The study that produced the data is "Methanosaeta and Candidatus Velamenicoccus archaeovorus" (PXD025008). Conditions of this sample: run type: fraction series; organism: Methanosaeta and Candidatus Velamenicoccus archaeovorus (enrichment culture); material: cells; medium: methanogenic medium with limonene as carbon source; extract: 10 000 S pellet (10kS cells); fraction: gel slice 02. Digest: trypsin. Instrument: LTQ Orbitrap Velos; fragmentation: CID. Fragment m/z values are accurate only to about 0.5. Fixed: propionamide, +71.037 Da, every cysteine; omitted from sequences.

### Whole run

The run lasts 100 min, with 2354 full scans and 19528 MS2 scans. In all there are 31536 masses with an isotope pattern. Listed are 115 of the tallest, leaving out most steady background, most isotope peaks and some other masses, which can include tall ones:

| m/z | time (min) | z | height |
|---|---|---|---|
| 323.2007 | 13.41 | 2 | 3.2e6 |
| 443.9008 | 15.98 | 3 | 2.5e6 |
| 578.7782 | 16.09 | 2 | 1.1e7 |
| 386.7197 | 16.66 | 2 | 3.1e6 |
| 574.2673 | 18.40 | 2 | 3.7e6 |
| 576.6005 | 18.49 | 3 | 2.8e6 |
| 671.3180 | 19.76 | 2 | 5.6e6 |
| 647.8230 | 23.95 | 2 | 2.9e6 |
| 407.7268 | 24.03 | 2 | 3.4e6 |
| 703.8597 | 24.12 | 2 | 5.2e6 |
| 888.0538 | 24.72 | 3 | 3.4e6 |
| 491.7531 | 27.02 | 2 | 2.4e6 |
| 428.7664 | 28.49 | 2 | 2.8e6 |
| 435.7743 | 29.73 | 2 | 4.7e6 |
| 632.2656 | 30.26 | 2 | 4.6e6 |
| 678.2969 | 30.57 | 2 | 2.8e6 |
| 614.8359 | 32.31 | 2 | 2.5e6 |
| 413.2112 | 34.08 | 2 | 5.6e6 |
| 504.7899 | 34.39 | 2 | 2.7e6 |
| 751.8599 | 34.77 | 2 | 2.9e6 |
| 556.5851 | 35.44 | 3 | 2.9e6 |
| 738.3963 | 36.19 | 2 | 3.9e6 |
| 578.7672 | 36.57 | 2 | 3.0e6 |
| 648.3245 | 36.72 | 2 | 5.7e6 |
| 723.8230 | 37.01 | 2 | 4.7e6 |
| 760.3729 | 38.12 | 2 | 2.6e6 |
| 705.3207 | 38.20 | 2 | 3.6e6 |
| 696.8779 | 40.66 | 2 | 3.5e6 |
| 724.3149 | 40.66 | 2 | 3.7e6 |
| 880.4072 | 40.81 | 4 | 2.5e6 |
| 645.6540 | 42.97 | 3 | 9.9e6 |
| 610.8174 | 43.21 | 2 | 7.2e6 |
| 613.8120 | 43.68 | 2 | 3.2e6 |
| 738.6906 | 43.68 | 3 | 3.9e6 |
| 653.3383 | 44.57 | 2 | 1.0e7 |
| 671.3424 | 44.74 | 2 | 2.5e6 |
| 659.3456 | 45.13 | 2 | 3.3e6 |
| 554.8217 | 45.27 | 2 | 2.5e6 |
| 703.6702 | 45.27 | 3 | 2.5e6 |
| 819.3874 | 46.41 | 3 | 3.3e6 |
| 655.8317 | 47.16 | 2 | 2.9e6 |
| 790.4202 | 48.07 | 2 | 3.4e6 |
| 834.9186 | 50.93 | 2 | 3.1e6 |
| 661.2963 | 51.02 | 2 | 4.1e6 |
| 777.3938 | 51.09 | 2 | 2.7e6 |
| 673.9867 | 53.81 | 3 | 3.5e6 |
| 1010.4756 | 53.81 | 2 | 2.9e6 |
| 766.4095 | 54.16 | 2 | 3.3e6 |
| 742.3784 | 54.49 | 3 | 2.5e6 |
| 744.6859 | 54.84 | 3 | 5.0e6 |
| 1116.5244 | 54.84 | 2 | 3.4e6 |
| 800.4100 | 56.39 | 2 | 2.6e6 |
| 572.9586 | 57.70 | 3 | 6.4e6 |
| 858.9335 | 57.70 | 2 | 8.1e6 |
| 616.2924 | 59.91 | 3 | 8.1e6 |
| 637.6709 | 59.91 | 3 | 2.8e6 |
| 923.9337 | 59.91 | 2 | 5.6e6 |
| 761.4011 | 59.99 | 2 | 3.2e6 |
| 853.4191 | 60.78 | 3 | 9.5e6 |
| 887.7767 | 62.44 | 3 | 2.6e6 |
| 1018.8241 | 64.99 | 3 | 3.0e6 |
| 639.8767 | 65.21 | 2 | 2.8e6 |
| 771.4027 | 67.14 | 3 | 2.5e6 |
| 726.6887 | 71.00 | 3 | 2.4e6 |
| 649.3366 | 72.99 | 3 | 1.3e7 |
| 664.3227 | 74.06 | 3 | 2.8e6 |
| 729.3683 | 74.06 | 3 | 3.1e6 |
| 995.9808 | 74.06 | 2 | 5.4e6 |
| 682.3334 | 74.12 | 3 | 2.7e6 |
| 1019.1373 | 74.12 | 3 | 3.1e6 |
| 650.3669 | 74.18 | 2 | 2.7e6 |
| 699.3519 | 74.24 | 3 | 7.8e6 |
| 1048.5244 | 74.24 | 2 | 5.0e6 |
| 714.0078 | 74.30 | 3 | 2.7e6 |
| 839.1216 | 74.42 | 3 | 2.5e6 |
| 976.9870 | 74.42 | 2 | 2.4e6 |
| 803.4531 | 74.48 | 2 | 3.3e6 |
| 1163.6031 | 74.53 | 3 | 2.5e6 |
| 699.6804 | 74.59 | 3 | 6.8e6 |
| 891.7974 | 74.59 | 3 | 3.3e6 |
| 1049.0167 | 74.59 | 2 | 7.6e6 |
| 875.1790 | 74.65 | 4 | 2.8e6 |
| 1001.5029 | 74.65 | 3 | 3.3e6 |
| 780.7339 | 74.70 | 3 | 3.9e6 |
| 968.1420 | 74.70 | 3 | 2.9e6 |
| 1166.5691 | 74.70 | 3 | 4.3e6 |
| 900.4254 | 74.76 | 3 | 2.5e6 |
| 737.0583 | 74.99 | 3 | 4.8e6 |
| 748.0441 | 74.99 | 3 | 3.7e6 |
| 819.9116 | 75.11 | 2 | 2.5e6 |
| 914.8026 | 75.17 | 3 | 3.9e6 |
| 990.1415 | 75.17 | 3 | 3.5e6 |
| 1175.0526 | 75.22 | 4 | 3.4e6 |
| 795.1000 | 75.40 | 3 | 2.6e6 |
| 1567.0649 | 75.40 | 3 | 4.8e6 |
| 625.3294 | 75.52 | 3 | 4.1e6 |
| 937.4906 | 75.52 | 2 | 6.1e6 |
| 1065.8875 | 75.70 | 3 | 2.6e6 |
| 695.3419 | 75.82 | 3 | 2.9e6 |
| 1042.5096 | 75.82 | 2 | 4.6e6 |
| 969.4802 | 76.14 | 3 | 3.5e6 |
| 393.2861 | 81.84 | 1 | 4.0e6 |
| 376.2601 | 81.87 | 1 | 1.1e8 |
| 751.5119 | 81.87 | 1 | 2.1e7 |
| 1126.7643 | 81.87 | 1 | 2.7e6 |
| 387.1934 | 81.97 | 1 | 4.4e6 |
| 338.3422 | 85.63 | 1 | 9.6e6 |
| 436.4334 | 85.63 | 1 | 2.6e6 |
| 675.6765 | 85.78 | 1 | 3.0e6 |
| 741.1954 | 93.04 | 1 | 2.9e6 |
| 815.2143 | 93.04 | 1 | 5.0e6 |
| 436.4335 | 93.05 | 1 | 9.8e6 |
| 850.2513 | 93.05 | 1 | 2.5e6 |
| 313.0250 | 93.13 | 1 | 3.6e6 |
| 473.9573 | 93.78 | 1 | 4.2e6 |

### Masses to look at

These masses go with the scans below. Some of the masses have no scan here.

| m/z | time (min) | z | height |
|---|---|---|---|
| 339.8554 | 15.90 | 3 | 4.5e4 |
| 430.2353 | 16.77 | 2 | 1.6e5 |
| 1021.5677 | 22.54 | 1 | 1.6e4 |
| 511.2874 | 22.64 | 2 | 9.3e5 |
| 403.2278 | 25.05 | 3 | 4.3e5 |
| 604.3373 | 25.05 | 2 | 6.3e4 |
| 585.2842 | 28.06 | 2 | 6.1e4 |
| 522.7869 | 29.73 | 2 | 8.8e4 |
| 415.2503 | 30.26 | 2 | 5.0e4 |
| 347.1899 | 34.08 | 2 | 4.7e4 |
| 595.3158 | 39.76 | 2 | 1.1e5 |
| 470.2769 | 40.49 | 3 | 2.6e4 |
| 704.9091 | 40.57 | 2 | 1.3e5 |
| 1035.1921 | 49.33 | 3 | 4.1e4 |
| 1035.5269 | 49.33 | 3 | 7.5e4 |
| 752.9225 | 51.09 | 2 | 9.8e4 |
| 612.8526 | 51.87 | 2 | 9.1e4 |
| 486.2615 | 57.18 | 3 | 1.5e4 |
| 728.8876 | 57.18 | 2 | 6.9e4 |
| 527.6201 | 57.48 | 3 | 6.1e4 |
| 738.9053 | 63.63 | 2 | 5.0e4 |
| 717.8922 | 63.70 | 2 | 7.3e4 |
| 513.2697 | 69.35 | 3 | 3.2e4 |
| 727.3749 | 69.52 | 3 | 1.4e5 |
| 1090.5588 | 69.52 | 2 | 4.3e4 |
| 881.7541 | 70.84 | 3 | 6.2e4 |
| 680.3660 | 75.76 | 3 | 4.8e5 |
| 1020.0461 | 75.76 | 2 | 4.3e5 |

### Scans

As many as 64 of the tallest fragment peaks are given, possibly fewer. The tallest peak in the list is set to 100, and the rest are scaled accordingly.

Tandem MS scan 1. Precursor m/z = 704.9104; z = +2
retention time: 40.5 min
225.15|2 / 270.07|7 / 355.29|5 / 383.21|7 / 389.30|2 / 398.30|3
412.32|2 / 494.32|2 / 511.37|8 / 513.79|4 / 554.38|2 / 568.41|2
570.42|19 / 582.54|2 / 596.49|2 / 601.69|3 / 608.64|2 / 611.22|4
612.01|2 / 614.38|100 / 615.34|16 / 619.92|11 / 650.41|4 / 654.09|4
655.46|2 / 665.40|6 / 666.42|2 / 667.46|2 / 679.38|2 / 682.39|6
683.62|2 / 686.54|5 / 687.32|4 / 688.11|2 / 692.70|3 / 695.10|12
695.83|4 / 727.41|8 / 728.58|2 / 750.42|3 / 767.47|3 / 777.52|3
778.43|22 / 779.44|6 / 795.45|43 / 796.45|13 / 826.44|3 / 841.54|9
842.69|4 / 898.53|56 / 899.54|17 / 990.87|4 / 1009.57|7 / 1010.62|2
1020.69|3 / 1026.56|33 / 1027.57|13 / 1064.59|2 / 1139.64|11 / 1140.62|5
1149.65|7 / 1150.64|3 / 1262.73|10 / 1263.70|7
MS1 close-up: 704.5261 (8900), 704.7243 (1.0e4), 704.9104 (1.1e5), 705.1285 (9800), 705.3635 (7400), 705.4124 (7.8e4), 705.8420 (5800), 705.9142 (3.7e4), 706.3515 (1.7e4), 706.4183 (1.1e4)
Sequence: VAVIQGNIPQEIK, 0.99
Fragment assignments: y3 +EIK = 389.30, y5 +PQ = 614.38, y6 +I = 727.41, y7 +N = 841.54, y8 +G = 898.53, y9 +Q = 1026.56, y9^2+ = 513.79, y10 +I = 1139.64, y10^2+ = 570.42, y11^2+ +V = 619.92, y12^2+ +A = 655.46, b3 +VAV = 270.07, b4 +I = 383.21, b5 +Q = 511.37, b6 +G = 568.41, b7 +N = 682.39, b8 +I = 795.45, b10 +PQ = 1020.69, b11 +E = 1149.65, b12 +I = 1262.73, y9-NH3 = 1009.57, b5-NH3 = 494.32, b7-NH3 = 665.40, b8-H2O = 777.52, b8-NH3 = 778.43, a4 = 355.29, a8 = 767.47, y5 13C = 615.34, b7-NH3 13C = 666.42, y6 13C = 728.58, b8-NH3 13C = 779.44, b8 13C = 796.45, y7 13C = 842.69, y8 13C = 899.54, y9-NH3 13C = 1010.62, y9 13C = 1027.57, y10 13C = 1140.62, b11 13C = 1150.64, b12 13C = 1263.70

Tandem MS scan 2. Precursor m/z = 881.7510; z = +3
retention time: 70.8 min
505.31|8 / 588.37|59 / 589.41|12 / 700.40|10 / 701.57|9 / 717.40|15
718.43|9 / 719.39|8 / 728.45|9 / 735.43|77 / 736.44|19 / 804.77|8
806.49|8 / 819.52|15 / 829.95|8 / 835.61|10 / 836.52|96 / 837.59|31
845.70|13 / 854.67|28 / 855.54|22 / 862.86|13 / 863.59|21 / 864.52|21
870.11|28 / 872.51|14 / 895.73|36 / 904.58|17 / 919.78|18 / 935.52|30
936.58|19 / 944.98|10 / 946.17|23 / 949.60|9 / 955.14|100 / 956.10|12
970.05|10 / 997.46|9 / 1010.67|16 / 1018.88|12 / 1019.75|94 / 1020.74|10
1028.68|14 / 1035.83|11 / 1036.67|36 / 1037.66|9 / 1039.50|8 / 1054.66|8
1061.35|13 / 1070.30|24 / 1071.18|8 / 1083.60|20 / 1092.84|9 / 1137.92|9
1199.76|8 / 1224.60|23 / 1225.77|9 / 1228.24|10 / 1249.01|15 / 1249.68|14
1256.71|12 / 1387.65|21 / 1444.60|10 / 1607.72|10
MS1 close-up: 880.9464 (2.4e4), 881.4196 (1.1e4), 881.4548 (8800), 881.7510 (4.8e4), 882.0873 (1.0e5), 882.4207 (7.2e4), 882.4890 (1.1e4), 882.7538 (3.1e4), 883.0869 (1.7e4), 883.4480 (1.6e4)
Sequence: VAANMTEYSSGLYGYTVTFPASWK, 0.90
Fragment assignments: y6 = 735.43, y7 +T = 836.52, y8 +V = 935.52, y9 +T = 1036.67, y10 +Y = 1199.76, y11 +G = 1256.71, b7 = 717.40, b12 = 1224.60, b13 +Y = 1387.65, b14 +G = 1444.60, b15 +Y = 1607.72, b15^2+ = 804.77, b17^2+ +TV = 904.58, b18^2+ +T = 955.14, y22-H2O^2+ = 1228.24, b17-H2O^2+ = 895.73, b18-H2O^2+ = 946.17, y5 or b6 = 588.37, b19-H2O^2+ or y18-H2O^2+ = 1019.75, y18^2+ or b19^2+ = 1028.68, y6 13C = 736.44, y7 13C = 837.59, y8 13C = 936.58, y9 13C = 1037.66, b12 13C = 1225.77

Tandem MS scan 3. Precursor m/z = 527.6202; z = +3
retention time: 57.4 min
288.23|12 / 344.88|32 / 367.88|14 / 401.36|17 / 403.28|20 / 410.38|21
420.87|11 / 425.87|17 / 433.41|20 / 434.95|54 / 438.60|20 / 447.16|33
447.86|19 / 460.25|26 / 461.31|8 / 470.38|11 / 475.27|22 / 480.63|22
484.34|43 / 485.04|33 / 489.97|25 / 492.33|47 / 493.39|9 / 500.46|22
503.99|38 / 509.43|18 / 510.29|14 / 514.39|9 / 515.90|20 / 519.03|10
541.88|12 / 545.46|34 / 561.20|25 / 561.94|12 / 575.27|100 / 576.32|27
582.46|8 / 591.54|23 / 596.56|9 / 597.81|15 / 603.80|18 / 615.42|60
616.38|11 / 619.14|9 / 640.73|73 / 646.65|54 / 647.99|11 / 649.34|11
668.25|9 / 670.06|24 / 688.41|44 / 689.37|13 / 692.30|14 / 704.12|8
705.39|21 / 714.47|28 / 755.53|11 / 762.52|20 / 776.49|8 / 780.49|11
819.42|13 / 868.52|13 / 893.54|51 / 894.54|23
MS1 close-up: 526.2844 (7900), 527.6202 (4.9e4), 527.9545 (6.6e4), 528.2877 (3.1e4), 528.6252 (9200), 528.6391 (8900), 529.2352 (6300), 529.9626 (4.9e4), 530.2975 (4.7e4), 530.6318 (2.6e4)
Sequence: IGIHEVLMIDDAVR, 0.99
Fragment assignments: y4 = 460.25, y5 +D = 575.27, y6 +I = 688.41, y7 +M = 819.42, y7^2+ = 410.38, b7 = 762.52, b8 +M = 893.54, b8^2+ = 447.16, b9^2+ +I = 503.99, b10^2+ +D = 561.20, b11^2+ +D = 619.14, b13^2+ +AV = 704.12, b4-H2O = 403.28, y6^2+ or y3 = 344.88, b6 or y11^2+ = 649.34, y4 13C = 461.31, y5 13C = 576.32, y6 13C = 689.37, b8 13C = 894.54

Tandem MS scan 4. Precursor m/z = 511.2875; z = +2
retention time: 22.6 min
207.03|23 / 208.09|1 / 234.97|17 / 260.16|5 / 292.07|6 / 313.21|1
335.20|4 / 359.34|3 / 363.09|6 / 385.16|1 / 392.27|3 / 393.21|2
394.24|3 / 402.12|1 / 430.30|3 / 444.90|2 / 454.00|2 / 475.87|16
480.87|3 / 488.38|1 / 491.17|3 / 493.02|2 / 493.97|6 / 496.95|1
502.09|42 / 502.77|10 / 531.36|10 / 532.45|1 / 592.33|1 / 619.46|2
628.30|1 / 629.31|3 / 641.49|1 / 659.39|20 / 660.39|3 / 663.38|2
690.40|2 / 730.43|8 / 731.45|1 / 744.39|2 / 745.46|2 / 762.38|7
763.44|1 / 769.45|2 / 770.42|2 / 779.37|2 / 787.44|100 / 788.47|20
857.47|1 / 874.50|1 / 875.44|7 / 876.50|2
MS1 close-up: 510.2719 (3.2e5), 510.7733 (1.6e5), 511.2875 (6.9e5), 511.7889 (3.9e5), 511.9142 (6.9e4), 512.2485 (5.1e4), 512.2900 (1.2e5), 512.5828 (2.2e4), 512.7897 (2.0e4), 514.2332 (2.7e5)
Sequence: AYGAQTAVIK, 0.99
Fragment assignments: y2 +IK = 260.16, y3 +V = 359.34, y4 +A = 430.30, y5 +T = 531.36, y6 +Q = 659.39, y7 +A = 730.43, y8 +G = 787.44, y8^2+ = 394.24, y9^2+ +Y = 475.87, b2 +AY = 234.97, b3 +G = 292.07, b4 +A = 363.09, b5 +Q = 491.17, b8 +TAV = 762.38, b9 +I = 875.44, y8-H2O = 769.45, b8-H2O = 744.39, a2 = 207.03, a4 = 335.20, precursor-H2O^2+ = 502.09, y5 13C = 532.45, y6 13C = 660.39, y7 13C = 731.45, b8 13C = 763.44, y8 13C = 788.47, b9 13C = 876.50

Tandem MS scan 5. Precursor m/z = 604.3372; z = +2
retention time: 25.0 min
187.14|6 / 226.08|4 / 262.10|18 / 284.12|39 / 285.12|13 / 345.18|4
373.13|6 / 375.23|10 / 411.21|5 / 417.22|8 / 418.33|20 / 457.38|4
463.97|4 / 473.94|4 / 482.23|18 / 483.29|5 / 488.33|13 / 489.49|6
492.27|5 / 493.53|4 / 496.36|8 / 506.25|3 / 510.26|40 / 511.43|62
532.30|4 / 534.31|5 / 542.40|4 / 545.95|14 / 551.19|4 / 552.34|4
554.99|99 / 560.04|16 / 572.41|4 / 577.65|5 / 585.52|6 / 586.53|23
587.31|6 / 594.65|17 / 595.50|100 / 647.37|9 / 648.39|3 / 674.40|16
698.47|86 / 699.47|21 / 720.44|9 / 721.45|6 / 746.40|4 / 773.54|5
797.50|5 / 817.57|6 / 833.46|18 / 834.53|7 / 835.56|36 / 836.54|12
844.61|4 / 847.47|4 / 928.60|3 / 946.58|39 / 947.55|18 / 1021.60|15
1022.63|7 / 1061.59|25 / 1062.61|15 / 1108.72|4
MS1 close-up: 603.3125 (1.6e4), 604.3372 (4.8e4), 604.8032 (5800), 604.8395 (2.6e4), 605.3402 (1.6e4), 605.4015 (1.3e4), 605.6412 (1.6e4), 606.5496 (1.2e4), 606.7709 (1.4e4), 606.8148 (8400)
Sequence: VSGEHPILIDK, 0.99
Fragment assignments: y2 +DK = 262.10, y3 +I = 375.23, y4 +L = 488.33, y6 +PI = 698.47, y7 +H = 835.56, y7^2+ = 418.33, y9 +GE = 1021.60, y9^2+ = 511.43, y10 +S = 1108.72, y10^2+ = 554.99, b2 +VS = 187.14, b4 +GE = 373.13, b5 +H = 510.26, b7 +PI = 720.44, b8 +L = 833.46, b8^2+ = 417.22, b9 +I = 946.58, b10 +D = 1061.59, y7-H2O = 817.57, y10-H2O^2+ = 545.95, b3-H2O = 226.08, b5-H2O = 492.27, b9-H2O = 928.60, a4 = 345.18, a5 = 482.23, precursor-H2O^2+ = 595.50, y6 13C = 699.47, b8 13C = 834.53, y7 13C = 836.54, y9 13C = 1022.63, b10 13C = 1062.61

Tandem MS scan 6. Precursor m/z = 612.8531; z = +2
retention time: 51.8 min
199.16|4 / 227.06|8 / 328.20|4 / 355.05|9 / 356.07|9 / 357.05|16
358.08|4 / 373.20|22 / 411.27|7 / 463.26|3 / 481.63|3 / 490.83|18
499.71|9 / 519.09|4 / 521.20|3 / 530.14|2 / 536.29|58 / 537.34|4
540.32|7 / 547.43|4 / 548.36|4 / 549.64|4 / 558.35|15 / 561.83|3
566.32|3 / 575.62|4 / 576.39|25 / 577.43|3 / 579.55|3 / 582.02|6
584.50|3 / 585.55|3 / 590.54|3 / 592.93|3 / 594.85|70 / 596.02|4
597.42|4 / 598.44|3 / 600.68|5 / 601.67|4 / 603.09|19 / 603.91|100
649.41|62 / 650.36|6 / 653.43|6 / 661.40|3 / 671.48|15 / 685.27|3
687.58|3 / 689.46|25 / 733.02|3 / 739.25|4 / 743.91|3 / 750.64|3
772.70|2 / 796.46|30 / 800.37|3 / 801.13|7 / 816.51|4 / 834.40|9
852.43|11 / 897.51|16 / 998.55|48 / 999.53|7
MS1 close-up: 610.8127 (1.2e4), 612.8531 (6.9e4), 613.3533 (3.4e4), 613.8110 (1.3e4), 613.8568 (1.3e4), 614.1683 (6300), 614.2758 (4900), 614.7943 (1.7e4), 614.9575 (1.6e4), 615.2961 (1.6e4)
Sequence: ILTTFIYPTR, 0.99
Fragment assignments: y3 +PTR = 373.20, y4 +Y = 536.29, y5 +I = 649.41, y6 +F = 796.46, y7 +T = 897.51, y8 +T = 998.55, y8^2+ = 499.71, b2 +IL = 227.06, b3 +T = 328.20, b5 +TF = 576.39, b6 +I = 689.46, b7 +Y = 852.43, y8-H2O^2+ = 490.83, b4-H2O = 411.27, b5-H2O = 558.35, b6-H2O = 671.48, b7-H2O = 834.40, a2 = 199.16, a6 = 661.40, precursor-H2O^2+ = 603.91, y4 13C = 537.34, b5 13C = 577.43, y5 13C = 650.36, y8 13C = 999.53

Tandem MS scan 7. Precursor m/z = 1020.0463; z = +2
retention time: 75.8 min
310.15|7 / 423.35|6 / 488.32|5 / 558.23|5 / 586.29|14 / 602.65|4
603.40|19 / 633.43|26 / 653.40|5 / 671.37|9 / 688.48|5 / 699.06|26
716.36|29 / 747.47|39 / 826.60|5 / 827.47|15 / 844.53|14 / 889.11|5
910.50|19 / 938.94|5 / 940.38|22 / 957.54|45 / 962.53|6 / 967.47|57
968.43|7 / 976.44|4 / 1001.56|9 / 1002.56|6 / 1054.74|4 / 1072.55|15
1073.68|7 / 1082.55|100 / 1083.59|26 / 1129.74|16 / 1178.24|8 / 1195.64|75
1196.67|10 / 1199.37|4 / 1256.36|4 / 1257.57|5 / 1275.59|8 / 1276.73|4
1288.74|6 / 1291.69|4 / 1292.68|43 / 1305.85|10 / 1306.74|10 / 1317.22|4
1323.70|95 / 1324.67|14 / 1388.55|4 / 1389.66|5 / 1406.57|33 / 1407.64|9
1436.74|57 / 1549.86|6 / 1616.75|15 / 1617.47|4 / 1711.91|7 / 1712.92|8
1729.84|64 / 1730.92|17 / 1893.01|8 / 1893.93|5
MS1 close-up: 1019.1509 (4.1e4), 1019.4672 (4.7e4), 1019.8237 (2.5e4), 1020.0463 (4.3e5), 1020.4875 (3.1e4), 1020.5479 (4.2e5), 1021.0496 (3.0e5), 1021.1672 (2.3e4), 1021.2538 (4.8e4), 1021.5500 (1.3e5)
Sequence: DFLNLIQLDGYNPLIYK, 0.99
Fragment assignments: y2 +YK = 310.15, y3 +I = 423.35, y5 +PL = 633.43, y6 +N = 747.47, y7 +Y = 910.50, y8 +G = 967.47, y9 +D = 1082.55, y10 +L = 1195.64, y11 +Q = 1323.70, y12 +I = 1436.74, y13 +L = 1549.86, y15^2+ +LN = 889.11, y16^2+ +F = 962.53, b5 = 603.40, b6 +I = 716.36, b7 +Q = 844.53, b8 +L = 957.54, b9 +D = 1072.55, b10 +G = 1129.74, b11 +Y = 1292.68, b12 +N = 1406.57, b14 +PL = 1616.75, b15 +I = 1729.84, b16 +Y = 1893.01, y11-NH3 = 1306.74, y11-H2O^2+ = 653.40, b5-NH3 = 586.29, b7-NH3 = 827.47, b8-NH3 = 940.38, b11-NH3 = 1275.59, b12-H2O = 1388.55, b12-NH3 = 1389.66, b15-H2O = 1711.91, b15-NH3 = 1712.92, a6 = 688.48, y8 13C = 968.43, b9 13C = 1073.68, y9 13C = 1083.59, y10 13C = 1196.67, b11-NH3 13C = 1276.73, y11 13C = 1324.67, b12 13C = 1407.64, b15 13C = 1730.92, b16 13C = 1893.93

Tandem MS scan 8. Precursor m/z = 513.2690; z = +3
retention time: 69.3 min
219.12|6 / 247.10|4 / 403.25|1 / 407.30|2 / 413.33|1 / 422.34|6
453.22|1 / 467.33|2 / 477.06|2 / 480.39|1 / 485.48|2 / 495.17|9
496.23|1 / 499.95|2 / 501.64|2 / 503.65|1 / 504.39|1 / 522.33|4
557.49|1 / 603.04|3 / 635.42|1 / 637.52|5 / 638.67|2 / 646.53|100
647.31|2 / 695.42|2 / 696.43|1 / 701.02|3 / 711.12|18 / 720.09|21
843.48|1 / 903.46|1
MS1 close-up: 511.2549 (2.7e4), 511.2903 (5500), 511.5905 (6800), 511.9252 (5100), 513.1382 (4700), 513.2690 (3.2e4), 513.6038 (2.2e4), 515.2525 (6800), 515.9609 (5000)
Sequence: VFSYKDYIDLFK, 0.99
Fragment assignments: y4 = 522.33, y9^2+ = 603.04, y10^2+ +S = 646.53, y11^2+ +F = 720.09, b2 +VF = 247.10, b7 = 903.46, y10-H2O^2+ = 637.52, y11-H2O^2+ = 711.12, a2 = 219.12

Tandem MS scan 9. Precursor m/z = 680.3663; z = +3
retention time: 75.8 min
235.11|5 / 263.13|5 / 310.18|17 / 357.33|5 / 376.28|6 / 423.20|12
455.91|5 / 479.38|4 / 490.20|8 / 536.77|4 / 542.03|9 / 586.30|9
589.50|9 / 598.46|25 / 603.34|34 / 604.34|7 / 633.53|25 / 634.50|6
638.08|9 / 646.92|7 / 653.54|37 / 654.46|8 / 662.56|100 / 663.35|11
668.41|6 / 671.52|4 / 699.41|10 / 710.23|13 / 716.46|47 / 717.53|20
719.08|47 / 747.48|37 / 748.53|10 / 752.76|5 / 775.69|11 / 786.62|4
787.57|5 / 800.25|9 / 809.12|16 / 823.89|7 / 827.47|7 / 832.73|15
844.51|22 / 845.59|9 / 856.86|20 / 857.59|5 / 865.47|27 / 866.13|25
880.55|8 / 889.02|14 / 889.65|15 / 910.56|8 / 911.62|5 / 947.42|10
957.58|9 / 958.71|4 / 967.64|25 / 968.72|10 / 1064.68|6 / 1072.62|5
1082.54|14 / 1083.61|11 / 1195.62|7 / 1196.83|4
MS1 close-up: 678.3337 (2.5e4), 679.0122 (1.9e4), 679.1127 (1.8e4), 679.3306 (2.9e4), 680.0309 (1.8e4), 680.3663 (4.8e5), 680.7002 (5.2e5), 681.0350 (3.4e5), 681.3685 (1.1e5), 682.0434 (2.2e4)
The same neutral mass as scan 7, in a different charge state and at about the same time. Shared peaks include scan 7's y3, y5, y6, y7, y8, y9, y10 and y15^2+.
Sequence: DFLNLIQLDGYNPLIYK, 0.99
Fragment assignments: y2 +YK = 310.18, y3 +I = 423.20, y5 +PL = 633.53, y6 +N = 747.48, y7 +Y = 910.56, y7^2+ = 455.91, y8 +G = 967.64, y9 +D = 1082.54, y9^2+ = 542.03, y10 +L = 1195.62, y10^2+ = 598.46, y11^2+ +Q = 662.56, y12^2+ +I = 719.08, y13^2+ +L = 775.69, y14^2+ +N = 832.73, y15^2+ +L = 889.02, b2 +DF = 263.13, b3 +L = 376.28, b4 +N = 490.20, b5 +L = 603.34, b6 +I = 716.46, b7 +Q = 844.51, b8 +L = 957.58, b8^2+ = 479.38, b9 +D = 1072.62, b9^2+ = 536.77, b11^2+ +GY = 646.92, b14^2+ +NPL = 809.12, b15^2+ +I = 865.47, b16^2+ +Y = 947.42, y10-H2O^2+ = 589.50, y11-H2O^2+ = 653.54, b5-NH3 = 586.30, b6-NH3 = 699.41, b7-NH3 = 827.47, b11-H2O^2+ = 638.08, a2 = 235.11, b5 13C = 604.34, y5 13C = 634.50, b6 13C = 717.53, y6 13C = 748.53, b7 13C = 845.59, y7 13C = 911.62, b8 13C = 958.71, y8 13C = 968.72, y9 13C = 1083.61

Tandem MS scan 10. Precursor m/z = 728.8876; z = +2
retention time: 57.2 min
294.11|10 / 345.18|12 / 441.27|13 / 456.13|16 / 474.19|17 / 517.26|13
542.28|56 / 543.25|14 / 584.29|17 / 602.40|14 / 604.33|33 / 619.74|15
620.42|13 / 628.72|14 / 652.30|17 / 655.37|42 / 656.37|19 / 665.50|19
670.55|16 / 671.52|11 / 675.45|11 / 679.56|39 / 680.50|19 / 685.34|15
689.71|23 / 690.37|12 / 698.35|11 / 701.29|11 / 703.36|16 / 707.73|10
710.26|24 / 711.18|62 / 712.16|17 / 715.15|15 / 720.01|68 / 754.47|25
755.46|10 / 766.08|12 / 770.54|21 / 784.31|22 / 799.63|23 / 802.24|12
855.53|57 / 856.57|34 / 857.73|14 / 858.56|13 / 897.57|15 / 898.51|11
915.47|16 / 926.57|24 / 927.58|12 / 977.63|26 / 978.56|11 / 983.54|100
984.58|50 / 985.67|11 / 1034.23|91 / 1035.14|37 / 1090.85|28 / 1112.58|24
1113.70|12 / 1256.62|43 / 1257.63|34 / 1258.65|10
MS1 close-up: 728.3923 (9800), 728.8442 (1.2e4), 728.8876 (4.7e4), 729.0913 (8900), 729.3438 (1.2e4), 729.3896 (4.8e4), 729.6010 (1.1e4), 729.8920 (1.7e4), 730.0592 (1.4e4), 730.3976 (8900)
Sequence: VTGSEGATVITFFK, 0.99
Fragment assignments: y2 +FK = 294.11, y3 +F = 441.27, y4 +T = 542.28, y5 +I = 655.37, y6 +V = 754.47, y7 +T = 855.53, y8 +A = 926.57, y9 +G = 983.54, y10 +E = 1112.58, y12 +GS = 1256.62, y13^2+ +T = 679.56, b4 = 345.18, b5 +E = 474.19, b7 +GA = 602.40, b8 +T = 703.36, b9 +V = 802.24, b10 +I = 915.47, b5-H2O = 456.13, b7-H2O = 584.29, b8-H2O = 685.34, b9-H2O = 784.31, precursor-H2O^2+ = 720.01, y4 13C = 543.25, y5 13C = 656.37, y6 13C = 755.46, y7 13C = 856.57, y8 13C = 927.58, y9 13C = 984.58, y10 13C = 1113.70, y12 13C = 1257.63

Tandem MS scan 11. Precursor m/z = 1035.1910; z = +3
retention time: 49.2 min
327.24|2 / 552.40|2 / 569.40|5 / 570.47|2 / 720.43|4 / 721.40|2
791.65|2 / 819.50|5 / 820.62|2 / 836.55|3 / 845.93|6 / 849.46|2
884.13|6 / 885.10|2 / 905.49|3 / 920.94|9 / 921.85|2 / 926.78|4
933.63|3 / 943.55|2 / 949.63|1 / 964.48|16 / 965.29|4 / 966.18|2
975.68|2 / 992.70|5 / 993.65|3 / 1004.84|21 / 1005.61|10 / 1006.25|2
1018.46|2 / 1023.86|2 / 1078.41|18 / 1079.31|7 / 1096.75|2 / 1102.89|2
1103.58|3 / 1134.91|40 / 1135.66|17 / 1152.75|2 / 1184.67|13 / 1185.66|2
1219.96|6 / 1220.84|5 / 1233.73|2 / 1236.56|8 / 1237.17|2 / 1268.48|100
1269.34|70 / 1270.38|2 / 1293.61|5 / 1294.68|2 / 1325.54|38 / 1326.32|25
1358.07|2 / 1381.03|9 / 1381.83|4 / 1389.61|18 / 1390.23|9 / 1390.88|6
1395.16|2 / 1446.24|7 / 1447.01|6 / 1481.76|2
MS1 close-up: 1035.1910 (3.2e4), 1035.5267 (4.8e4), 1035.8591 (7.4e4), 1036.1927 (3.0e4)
Sequence: NVIQNPAVLM(ox)PTLGSAASTTEPGETKGFEK, 0.90
Fragment assignments: y18^2+ = 905.49, y20^2+ +PT = 1004.84, y22^2+ +LM(ox) = 1134.91, y25^2+ +PAV = 1268.48, y25^3+ = 845.93, y26^2+ +N = 1325.54, y28^3+ +IQ = 964.48, b5 = 569.40, b8 +PAV = 836.55, y10-H2O = 1103.58, y27-NH3^2+ = 1381.03, b7-NH3 = 720.43, b8-NH3 = 819.50, b13-NH3 = 1390.88, y27-NH3^3+ or y27-H2O^3+ = 920.94, y21^2+ or b10-H2O = 1078.41, y27^2+ or b13-H2O = 1389.61, b5 13C = 570.47, b7-NH3 13C = 721.40

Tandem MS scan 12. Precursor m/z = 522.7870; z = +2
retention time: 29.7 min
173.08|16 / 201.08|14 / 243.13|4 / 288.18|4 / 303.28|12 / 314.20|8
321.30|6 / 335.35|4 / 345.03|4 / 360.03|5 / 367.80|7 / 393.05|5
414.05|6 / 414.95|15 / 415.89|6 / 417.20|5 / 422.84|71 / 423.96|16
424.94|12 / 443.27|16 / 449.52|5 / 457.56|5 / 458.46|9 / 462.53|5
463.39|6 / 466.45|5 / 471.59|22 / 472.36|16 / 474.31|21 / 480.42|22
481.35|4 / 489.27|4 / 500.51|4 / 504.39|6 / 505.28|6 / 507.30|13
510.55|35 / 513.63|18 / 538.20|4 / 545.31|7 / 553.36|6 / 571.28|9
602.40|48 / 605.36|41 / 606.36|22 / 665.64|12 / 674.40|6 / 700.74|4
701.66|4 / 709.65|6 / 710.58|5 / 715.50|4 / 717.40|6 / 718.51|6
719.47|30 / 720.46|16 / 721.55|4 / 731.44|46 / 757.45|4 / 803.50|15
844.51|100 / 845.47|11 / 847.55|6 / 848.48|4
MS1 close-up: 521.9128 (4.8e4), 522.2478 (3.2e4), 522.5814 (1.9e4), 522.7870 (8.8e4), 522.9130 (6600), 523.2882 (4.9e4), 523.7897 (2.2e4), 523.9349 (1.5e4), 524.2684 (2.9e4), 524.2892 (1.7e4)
Sequence: TVIEGAGELR, 0.99
Fragment assignments: y2 +LR = 288.18, y3 +E = 417.20, y4 +G = 474.31, y5 +A = 545.31, y6 +G = 602.40, y7 +E = 731.44, y8 +I = 844.51, y8^2+ = 422.84, b2 +TV = 201.08, b3 +I = 314.20, b4 +E = 443.27, b6 +GA = 571.28, b8 +GE = 757.45, b6-H2O = 553.36, a2 = 173.08, precursor-H2O^2+ = 513.63, y8 13C = 845.47

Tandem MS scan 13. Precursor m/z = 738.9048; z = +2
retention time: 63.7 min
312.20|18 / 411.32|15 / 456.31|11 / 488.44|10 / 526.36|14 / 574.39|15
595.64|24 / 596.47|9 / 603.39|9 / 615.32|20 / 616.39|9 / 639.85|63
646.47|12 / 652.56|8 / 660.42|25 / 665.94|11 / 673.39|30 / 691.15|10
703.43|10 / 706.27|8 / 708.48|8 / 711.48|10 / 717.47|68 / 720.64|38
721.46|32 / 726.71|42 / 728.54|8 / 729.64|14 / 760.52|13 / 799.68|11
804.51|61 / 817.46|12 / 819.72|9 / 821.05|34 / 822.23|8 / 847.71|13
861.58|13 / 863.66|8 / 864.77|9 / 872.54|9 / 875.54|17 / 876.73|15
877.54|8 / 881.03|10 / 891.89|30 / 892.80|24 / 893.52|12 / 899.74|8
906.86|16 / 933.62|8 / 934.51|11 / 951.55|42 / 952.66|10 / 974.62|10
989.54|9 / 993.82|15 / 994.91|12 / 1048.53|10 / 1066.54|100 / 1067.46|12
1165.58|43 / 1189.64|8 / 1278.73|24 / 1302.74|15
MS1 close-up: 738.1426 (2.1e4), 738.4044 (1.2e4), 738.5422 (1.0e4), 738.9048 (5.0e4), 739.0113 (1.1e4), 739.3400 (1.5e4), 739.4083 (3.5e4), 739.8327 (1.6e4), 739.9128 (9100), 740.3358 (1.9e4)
Sequence: VVLVDFSGGDSLIR, 0.99
Fragment assignments: y4 = 488.44, y5 +D = 603.39, y6 +G = 660.42, y7 +G = 717.47, y8 +S = 804.51, y9 +F = 951.55, y10 +D = 1066.54, y11 +V = 1165.58, y12 +L = 1278.73, y12^2+ = 639.85, b3 +VVL = 312.20, b4 +V = 411.32, b5 +D = 526.36, b6 +F = 673.39, b7 +S = 760.52, b8 +G = 817.46, b10 +GD = 989.54, b12 +SL = 1189.64, b13 +I = 1302.74, y9-NH3 = 934.51, y10-H2O or a11 = 1048.53, y9 13C = 952.66, y10 13C = 1067.46

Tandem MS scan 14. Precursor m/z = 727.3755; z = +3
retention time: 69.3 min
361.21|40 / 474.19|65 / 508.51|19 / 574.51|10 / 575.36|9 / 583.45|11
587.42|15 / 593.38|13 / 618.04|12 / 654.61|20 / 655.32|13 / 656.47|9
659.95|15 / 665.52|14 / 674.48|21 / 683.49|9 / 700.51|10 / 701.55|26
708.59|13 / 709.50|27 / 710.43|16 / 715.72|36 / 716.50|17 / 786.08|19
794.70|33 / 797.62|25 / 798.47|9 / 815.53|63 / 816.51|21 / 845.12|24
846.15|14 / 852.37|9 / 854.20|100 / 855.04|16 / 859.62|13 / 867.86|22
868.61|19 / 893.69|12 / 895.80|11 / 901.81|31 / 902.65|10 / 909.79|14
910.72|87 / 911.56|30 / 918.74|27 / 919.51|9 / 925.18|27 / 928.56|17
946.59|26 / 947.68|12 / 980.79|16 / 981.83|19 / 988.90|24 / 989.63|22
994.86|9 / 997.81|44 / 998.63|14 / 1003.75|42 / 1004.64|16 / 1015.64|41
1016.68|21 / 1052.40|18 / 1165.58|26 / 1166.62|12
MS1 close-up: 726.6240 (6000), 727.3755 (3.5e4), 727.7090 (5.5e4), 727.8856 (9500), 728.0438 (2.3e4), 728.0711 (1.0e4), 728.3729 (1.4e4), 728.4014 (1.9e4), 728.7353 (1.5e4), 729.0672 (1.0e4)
Sequence: SVSATFSNNSGISLNNLIWR, 0.99
Fragment assignments: y2 +WR = 361.21, y3 +I = 474.19, y4 +L = 587.42, y5 +N = 701.55, y6 +N = 815.53, y7 +L = 928.56, y8 +S = 1015.64, y8^2+ = 508.51, y14^2+ = 794.70, y16^2+ +TF = 918.74, y18^2+ +SA = 997.81, b11 = 1052.40, b12 +I = 1165.58, b12^2+ = 583.45, b17^2+ = 854.20, b18^2+ +I = 910.72, b19^2+ +W = 1003.75, b12-H2O^2+ = 574.51, b13-H2O^2+ = 618.04, b18-H2O^2+ = 901.81, b6 or y10^2+ = 593.38, b14^2+ or y5-H2O = 683.49, y6 13C = 816.51, y8 13C = 1016.68, b12 13C = 1166.62

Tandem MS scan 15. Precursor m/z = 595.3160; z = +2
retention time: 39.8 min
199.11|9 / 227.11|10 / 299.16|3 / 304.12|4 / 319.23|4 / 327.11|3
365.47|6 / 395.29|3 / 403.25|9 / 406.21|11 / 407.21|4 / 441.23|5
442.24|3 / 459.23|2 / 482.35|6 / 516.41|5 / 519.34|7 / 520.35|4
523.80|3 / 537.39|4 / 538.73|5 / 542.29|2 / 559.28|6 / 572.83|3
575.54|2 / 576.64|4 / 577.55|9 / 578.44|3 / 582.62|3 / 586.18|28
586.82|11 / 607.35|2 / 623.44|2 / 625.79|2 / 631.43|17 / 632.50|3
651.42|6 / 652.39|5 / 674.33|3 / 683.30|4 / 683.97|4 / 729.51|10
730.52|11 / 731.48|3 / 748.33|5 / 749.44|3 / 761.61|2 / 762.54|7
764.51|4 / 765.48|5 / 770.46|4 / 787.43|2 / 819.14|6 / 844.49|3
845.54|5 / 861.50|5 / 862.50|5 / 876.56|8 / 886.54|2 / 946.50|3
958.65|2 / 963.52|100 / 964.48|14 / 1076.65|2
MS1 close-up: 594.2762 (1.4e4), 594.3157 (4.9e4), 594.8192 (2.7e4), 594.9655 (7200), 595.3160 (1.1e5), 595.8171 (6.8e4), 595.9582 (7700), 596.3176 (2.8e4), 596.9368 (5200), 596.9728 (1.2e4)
Sequence: IISNMDIVER, 0.99
Fragment assignments: y2 +ER = 304.12, y3 +V = 403.25, y4 +I = 516.41, y5 +D = 631.43, y6 +M = 762.54, y7 +N = 876.56, y8 +S = 963.52, y9 +I = 1076.65, b2 +II = 227.11, b5 +SNM = 559.28, b6 +D = 674.33, b7 +I = 787.43, b8 +V = 886.54, y8-NH3 = 946.50, b5-NH3 = 542.29, b7-NH3 = 770.46, a2 = 199.11, precursor-H2O^2+ = 586.18, y5 13C = 632.50, y8 13C = 964.48

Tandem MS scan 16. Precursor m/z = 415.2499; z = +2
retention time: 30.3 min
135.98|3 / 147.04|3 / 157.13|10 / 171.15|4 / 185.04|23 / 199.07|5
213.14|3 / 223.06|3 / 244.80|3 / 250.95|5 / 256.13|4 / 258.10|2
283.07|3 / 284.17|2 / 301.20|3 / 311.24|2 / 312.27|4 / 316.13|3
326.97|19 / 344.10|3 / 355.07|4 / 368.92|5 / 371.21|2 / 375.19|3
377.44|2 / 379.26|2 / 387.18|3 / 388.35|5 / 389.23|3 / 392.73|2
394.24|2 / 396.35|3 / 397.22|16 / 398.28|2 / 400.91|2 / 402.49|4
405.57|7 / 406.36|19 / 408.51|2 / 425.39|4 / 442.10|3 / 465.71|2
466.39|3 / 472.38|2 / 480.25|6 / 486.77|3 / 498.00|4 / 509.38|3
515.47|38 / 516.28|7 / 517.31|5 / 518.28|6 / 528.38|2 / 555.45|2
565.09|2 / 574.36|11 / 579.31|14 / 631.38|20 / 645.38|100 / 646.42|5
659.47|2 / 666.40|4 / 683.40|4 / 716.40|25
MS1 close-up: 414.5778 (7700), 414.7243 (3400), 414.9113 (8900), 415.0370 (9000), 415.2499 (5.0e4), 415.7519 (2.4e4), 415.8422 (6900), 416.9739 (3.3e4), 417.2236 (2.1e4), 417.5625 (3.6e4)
Sequence: IAAWIQK, 0.99
Fragment assignments: y1 +K = 147.04, y3 +IQ = 388.35, y4 +W = 574.36, y5 +A = 645.38, y6 +A = 716.40, b2 +IA = 185.04, b3 +A = 256.13, b6 +WIQ = 683.40, y2-NH3 = 258.10, y3-NH3 = 371.21, b6-NH3 = 666.40, a2 = 157.13, precursor-H2O^2+ = 406.36, y5 13C = 646.42

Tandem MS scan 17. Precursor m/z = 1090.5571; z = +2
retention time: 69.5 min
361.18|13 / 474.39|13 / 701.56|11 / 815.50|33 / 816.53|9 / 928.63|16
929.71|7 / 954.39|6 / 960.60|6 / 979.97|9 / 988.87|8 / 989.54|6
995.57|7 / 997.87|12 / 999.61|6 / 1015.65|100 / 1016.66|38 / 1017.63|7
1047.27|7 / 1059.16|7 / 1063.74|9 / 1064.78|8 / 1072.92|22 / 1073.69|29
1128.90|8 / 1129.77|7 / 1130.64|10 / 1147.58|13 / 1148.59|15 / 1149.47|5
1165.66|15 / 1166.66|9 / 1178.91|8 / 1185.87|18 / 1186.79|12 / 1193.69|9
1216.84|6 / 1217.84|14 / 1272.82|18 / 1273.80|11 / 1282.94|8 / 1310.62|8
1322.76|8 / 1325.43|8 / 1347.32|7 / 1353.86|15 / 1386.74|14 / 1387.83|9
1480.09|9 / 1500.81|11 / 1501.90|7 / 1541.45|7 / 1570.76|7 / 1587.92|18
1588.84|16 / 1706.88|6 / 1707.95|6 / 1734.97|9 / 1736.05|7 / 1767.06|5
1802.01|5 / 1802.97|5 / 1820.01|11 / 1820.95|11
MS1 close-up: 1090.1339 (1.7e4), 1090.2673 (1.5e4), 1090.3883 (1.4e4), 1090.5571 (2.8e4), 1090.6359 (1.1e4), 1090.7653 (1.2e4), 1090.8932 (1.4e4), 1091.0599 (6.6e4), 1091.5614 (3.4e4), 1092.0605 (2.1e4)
Same neutral mass as scan 14, at another charge and at about the same time. The peaks in common include scan 14's b12, y2, y3, y5, y6, y7, y8 and y18^2+.
Sequence: SVSATFSNNSGISLNNLIWR, 0.99
Fragment assignments: y2 +WR = 361.18, y3 +I = 474.39, y5 +NL = 701.56, y6 +N = 815.50, y7 +L = 928.63, y8 +S = 1015.65, y9 +I = 1128.90, y10 +G = 1185.87, y11 +S = 1272.82, y12 +N = 1386.74, y13 +N = 1500.81, y14 +S = 1587.92, y15 +F = 1734.97, y18^2+ +SAT = 997.87, y19^2+ +V = 1047.27, b10 = 995.57, b12 +GI = 1165.66, b17 = 1706.88, b18 +I = 1820.01, b12-H2O = 1147.58, b12-NH3 = 1148.59, b18-H2O = 1802.01, y6 13C = 816.53, y7 13C = 929.71, y8 13C = 1016.66, b12-NH3 13C = 1149.47, b12 13C = 1166.66, y10 13C = 1186.79, y11 13C = 1273.80, y12 13C = 1387.83, y13 13C = 1501.90, y14 13C = 1588.84, b17 13C = 1707.95, y15 13C = 1736.05, b18 13C = 1820.95

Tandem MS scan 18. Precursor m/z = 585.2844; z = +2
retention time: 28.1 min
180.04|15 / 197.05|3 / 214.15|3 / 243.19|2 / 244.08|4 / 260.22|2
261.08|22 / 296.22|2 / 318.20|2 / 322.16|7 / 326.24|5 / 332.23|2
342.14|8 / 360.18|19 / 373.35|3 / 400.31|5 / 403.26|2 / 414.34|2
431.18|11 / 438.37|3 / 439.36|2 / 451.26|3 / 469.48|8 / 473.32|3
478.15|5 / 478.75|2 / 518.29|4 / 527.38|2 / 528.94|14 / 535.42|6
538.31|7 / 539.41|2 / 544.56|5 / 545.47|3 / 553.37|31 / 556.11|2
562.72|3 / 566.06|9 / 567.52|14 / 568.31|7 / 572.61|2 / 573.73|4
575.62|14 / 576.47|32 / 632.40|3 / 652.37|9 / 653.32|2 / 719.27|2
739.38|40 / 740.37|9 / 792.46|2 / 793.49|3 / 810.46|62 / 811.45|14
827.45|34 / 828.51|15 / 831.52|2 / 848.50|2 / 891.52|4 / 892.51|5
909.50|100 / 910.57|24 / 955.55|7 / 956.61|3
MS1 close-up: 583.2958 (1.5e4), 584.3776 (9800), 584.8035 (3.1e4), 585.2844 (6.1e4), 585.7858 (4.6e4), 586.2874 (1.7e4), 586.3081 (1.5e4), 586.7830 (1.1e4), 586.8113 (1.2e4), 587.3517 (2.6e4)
Sequence: LM(ox)VASNSEFR, 0.99
Fragment assignments: y2 +FR = 322.16, y3 +E = 451.26, y4 +S = 538.31, y5 +N = 652.37, y6 +S = 739.38, y7 +A = 810.46, y8 +V = 909.50, y9^2+ +M(ox) = 528.94, b2 +LM(ox) = 261.08, b3 +V = 360.18, b4 +A = 431.18, b5 +S = 518.29, b6 +N = 632.40, b8 +SE = 848.50, y7-H2O = 792.46, y8-H2O = 891.52, y8-NH3 = 892.51, b2-H2O = 243.19, b3-H2O = 342.14, a3 = 332.23, a4 = 403.26, precursor-H2O^2+ = 576.47, y4 13C = 539.41, y5 13C = 653.32, y6 13C = 740.37, y7 13C = 811.45, y8 13C = 910.57

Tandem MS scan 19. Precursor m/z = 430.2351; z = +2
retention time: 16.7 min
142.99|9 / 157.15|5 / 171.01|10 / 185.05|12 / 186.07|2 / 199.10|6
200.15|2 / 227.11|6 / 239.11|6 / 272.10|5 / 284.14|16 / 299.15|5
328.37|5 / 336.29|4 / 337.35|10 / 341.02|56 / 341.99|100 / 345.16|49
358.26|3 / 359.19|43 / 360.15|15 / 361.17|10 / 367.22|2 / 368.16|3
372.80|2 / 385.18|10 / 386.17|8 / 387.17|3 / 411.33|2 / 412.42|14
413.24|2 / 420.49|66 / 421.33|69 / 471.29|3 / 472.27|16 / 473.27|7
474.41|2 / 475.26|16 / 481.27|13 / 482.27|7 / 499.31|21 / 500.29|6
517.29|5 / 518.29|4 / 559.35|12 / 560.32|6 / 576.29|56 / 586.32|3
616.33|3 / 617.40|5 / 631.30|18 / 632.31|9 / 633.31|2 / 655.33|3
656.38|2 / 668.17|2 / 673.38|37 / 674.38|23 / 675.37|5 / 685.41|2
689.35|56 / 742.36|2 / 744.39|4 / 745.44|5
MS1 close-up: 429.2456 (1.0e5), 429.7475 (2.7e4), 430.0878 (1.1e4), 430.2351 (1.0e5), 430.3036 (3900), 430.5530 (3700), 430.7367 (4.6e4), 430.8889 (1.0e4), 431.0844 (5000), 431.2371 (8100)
Sequence: GIITNGER, 0.98
Fragment assignments: y3 +GER = 361.17, y4 +N = 475.26, y5 +T = 576.29, y6 +I = 689.35, y6^2+ = 345.16, b2 +GI = 171.01, b3 +I = 284.14, b4 +T = 385.18, b5 +N = 499.31, b7 +GE = 685.41, y1-H2O = 157.15, b4-H2O = 367.22, b5-H2O = 481.27, a2 = 142.99, a5 = 471.29, precursor-H2O^2+ = 421.33, b5 13C = 500.29

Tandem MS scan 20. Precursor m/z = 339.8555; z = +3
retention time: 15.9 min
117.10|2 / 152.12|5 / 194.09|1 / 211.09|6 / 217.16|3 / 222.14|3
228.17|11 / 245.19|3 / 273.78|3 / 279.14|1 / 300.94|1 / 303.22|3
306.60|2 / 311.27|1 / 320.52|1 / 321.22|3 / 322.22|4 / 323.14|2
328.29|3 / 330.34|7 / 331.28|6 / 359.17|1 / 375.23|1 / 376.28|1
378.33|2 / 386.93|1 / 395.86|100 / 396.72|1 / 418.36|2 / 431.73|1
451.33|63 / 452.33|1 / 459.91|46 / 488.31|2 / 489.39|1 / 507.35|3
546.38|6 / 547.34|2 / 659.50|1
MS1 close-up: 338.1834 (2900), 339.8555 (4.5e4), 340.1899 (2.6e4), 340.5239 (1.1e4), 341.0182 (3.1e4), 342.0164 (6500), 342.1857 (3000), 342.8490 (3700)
Sequence: VQMIGADRK, 0.99
Fragment assignments: y2 +RK = 303.22, y2^2+ = 152.12, y3 +D = 418.36, y4^2+ +A = 245.19, y5 +G = 546.38, y5^2+ = 273.78, y6^2+ +I = 330.34, y7^2+ +M = 395.86, y8^2+ +Q = 459.91, b2 +VQ = 228.17, b2-NH3 = 211.09, y5 13C = 547.34

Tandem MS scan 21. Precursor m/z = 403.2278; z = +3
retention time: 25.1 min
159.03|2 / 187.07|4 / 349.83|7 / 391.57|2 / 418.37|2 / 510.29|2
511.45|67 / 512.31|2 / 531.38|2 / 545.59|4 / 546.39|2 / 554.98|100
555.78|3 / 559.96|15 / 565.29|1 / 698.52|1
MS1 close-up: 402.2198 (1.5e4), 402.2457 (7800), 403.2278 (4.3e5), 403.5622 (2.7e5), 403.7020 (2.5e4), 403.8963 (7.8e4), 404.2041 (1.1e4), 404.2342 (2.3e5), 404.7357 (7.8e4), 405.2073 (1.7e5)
Same neutral mass as scan 5, at another charge and at about the same time. Recurring here: that scan's b2, b5, y6, y9^2+ and y10^2+.
Sequence: VSGEHPILIDK, 0.99
Fragment assignments: y6 = 698.52, y6^2+ = 349.83, y9^2+ +GEH = 511.45, y10^2+ +S = 554.98, b2 +VS = 187.07, b5 +GEH = 510.29, a2 = 159.03

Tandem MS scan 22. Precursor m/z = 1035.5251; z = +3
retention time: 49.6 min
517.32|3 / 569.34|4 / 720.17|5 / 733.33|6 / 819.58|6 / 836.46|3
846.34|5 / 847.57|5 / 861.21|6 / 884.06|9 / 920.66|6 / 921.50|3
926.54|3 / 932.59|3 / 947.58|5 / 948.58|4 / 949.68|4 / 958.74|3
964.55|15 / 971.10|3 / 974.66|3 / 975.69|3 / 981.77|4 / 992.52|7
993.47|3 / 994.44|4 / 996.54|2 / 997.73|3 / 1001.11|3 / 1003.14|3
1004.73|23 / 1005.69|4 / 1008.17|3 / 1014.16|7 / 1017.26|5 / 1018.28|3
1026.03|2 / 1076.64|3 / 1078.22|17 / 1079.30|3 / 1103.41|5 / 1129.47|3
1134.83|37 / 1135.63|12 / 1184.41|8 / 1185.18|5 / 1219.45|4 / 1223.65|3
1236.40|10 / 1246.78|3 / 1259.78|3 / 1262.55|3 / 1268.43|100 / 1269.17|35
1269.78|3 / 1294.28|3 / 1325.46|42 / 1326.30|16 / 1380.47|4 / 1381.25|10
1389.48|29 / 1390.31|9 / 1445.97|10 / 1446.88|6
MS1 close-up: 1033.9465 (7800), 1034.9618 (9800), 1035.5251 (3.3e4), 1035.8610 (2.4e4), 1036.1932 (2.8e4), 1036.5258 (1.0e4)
Sequence: NVIQNPAVLM(ox)PTLGSAASTTEPGETKGFEK as its M+1 isotope, 0.90
Fragment assignments: y9 = 992.52, y20^2+ = 1004.73, y21^2+ +M(ox) = 1078.22, y22^2+ +L = 1134.83, y25^2+ +PAV = 1268.43, y26^2+ +N = 1325.46, y26^3+ = 884.06, y27^2+ +Q = 1389.48, y28^2+ +I = 1445.97, y28^3+ = 964.55, b5 = 569.34, b8 +PAV = 836.46, b9 +L = 949.68, b17^2+ = 847.57, y9 13C = 993.47

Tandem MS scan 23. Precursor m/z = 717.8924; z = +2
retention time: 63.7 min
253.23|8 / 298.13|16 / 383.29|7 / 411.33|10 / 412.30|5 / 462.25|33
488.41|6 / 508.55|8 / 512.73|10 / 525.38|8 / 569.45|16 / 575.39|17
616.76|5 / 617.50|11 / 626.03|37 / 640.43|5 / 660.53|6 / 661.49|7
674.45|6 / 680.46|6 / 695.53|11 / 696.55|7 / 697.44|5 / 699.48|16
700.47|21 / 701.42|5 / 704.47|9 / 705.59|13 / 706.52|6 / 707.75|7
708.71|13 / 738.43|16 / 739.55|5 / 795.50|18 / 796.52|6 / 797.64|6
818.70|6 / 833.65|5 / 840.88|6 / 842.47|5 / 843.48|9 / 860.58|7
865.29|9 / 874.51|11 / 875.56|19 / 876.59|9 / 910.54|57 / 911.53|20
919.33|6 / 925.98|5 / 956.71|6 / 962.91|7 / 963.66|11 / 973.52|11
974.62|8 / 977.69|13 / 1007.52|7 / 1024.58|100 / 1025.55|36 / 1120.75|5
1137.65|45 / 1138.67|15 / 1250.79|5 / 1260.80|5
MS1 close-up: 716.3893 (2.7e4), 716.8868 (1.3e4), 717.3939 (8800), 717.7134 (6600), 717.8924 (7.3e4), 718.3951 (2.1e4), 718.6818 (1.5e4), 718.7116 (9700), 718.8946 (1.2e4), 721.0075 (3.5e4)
Sequence: IAILNN(deam)GYLGMVR, 0.99
Fragment assignments: y4 = 462.25, y5 +L = 575.39, y6 +Y = 738.43, y7 +G = 795.50, y8 +N(deam) = 910.54, y9 +N = 1024.58, y9^2+ = 512.73, y10 +L = 1137.65, y10^2+ = 569.45, y11 +I = 1250.79, y11^2+ = 626.03, y12^2+ +A = 661.49, b3 +IAI = 298.13, b4 +L = 411.33, b5 +N = 525.38, b6 +N(deam) = 640.43, b7 +G = 697.44, b8 +Y = 860.58, b9 +L = 973.52, b12 +GMV = 1260.80, y9-NH3 = 1007.52, b7-NH3 = 680.46, b8-H2O = 842.47, b8-NH3 = 843.48, a4 = 383.29, y6 13C = 739.55, y7 13C = 796.52, y8 13C = 911.53, b9 13C = 974.62, y9 13C = 1025.55, y10 13C = 1138.67

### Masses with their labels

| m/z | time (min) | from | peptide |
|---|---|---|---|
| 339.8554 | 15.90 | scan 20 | VQMIGADRK |
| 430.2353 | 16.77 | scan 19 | GIITNGER |
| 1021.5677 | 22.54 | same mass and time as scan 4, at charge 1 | AYGAQTAVIK |
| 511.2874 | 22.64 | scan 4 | AYGAQTAVIK |
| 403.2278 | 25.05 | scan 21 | VSGEHPILIDK |
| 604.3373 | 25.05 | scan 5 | VSGEHPILIDK |
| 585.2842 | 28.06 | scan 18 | LM(ox)VASNSEFR |
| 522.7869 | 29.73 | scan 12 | TVIEGAGELR |
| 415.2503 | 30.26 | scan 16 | IAAWIQK |
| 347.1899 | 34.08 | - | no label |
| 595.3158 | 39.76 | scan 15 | IISNMDIVER |
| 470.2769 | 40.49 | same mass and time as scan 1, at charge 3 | VAVIQGNIPQEIK |
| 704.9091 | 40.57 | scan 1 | VAVIQGNIPQEIK |
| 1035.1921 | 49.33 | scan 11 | NVIQNPAVLM(ox)PTLGSAASTTEPGETKGFEK |
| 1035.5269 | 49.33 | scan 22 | NVIQNPAVLM(ox)PTLGSAASTTEPGETKGFEK as its M+1 isotope |
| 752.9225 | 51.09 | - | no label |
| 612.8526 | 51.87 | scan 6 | ILTTFIYPTR |
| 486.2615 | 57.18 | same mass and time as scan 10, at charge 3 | VTGSEGATVITFFK |
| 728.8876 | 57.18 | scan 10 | VTGSEGATVITFFK |
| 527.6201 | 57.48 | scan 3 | IGIHEVLMIDDAVR |
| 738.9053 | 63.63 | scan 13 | VVLVDFSGGDSLIR |
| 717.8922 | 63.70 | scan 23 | IAILNN(deam)GYLGMVR |
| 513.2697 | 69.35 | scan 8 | VFSYKDYIDLFK |
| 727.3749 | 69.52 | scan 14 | SVSATFSNNSGISLNNLIWR |
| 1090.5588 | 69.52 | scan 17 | SVSATFSNNSGISLNNLIWR |
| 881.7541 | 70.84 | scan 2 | VAANMTEYSSGLYGYTVTFPASWK |
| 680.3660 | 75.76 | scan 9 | DFLNLIQLDGYNPLIYK |
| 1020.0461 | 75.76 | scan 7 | DFLNLIQLDGYNPLIYK |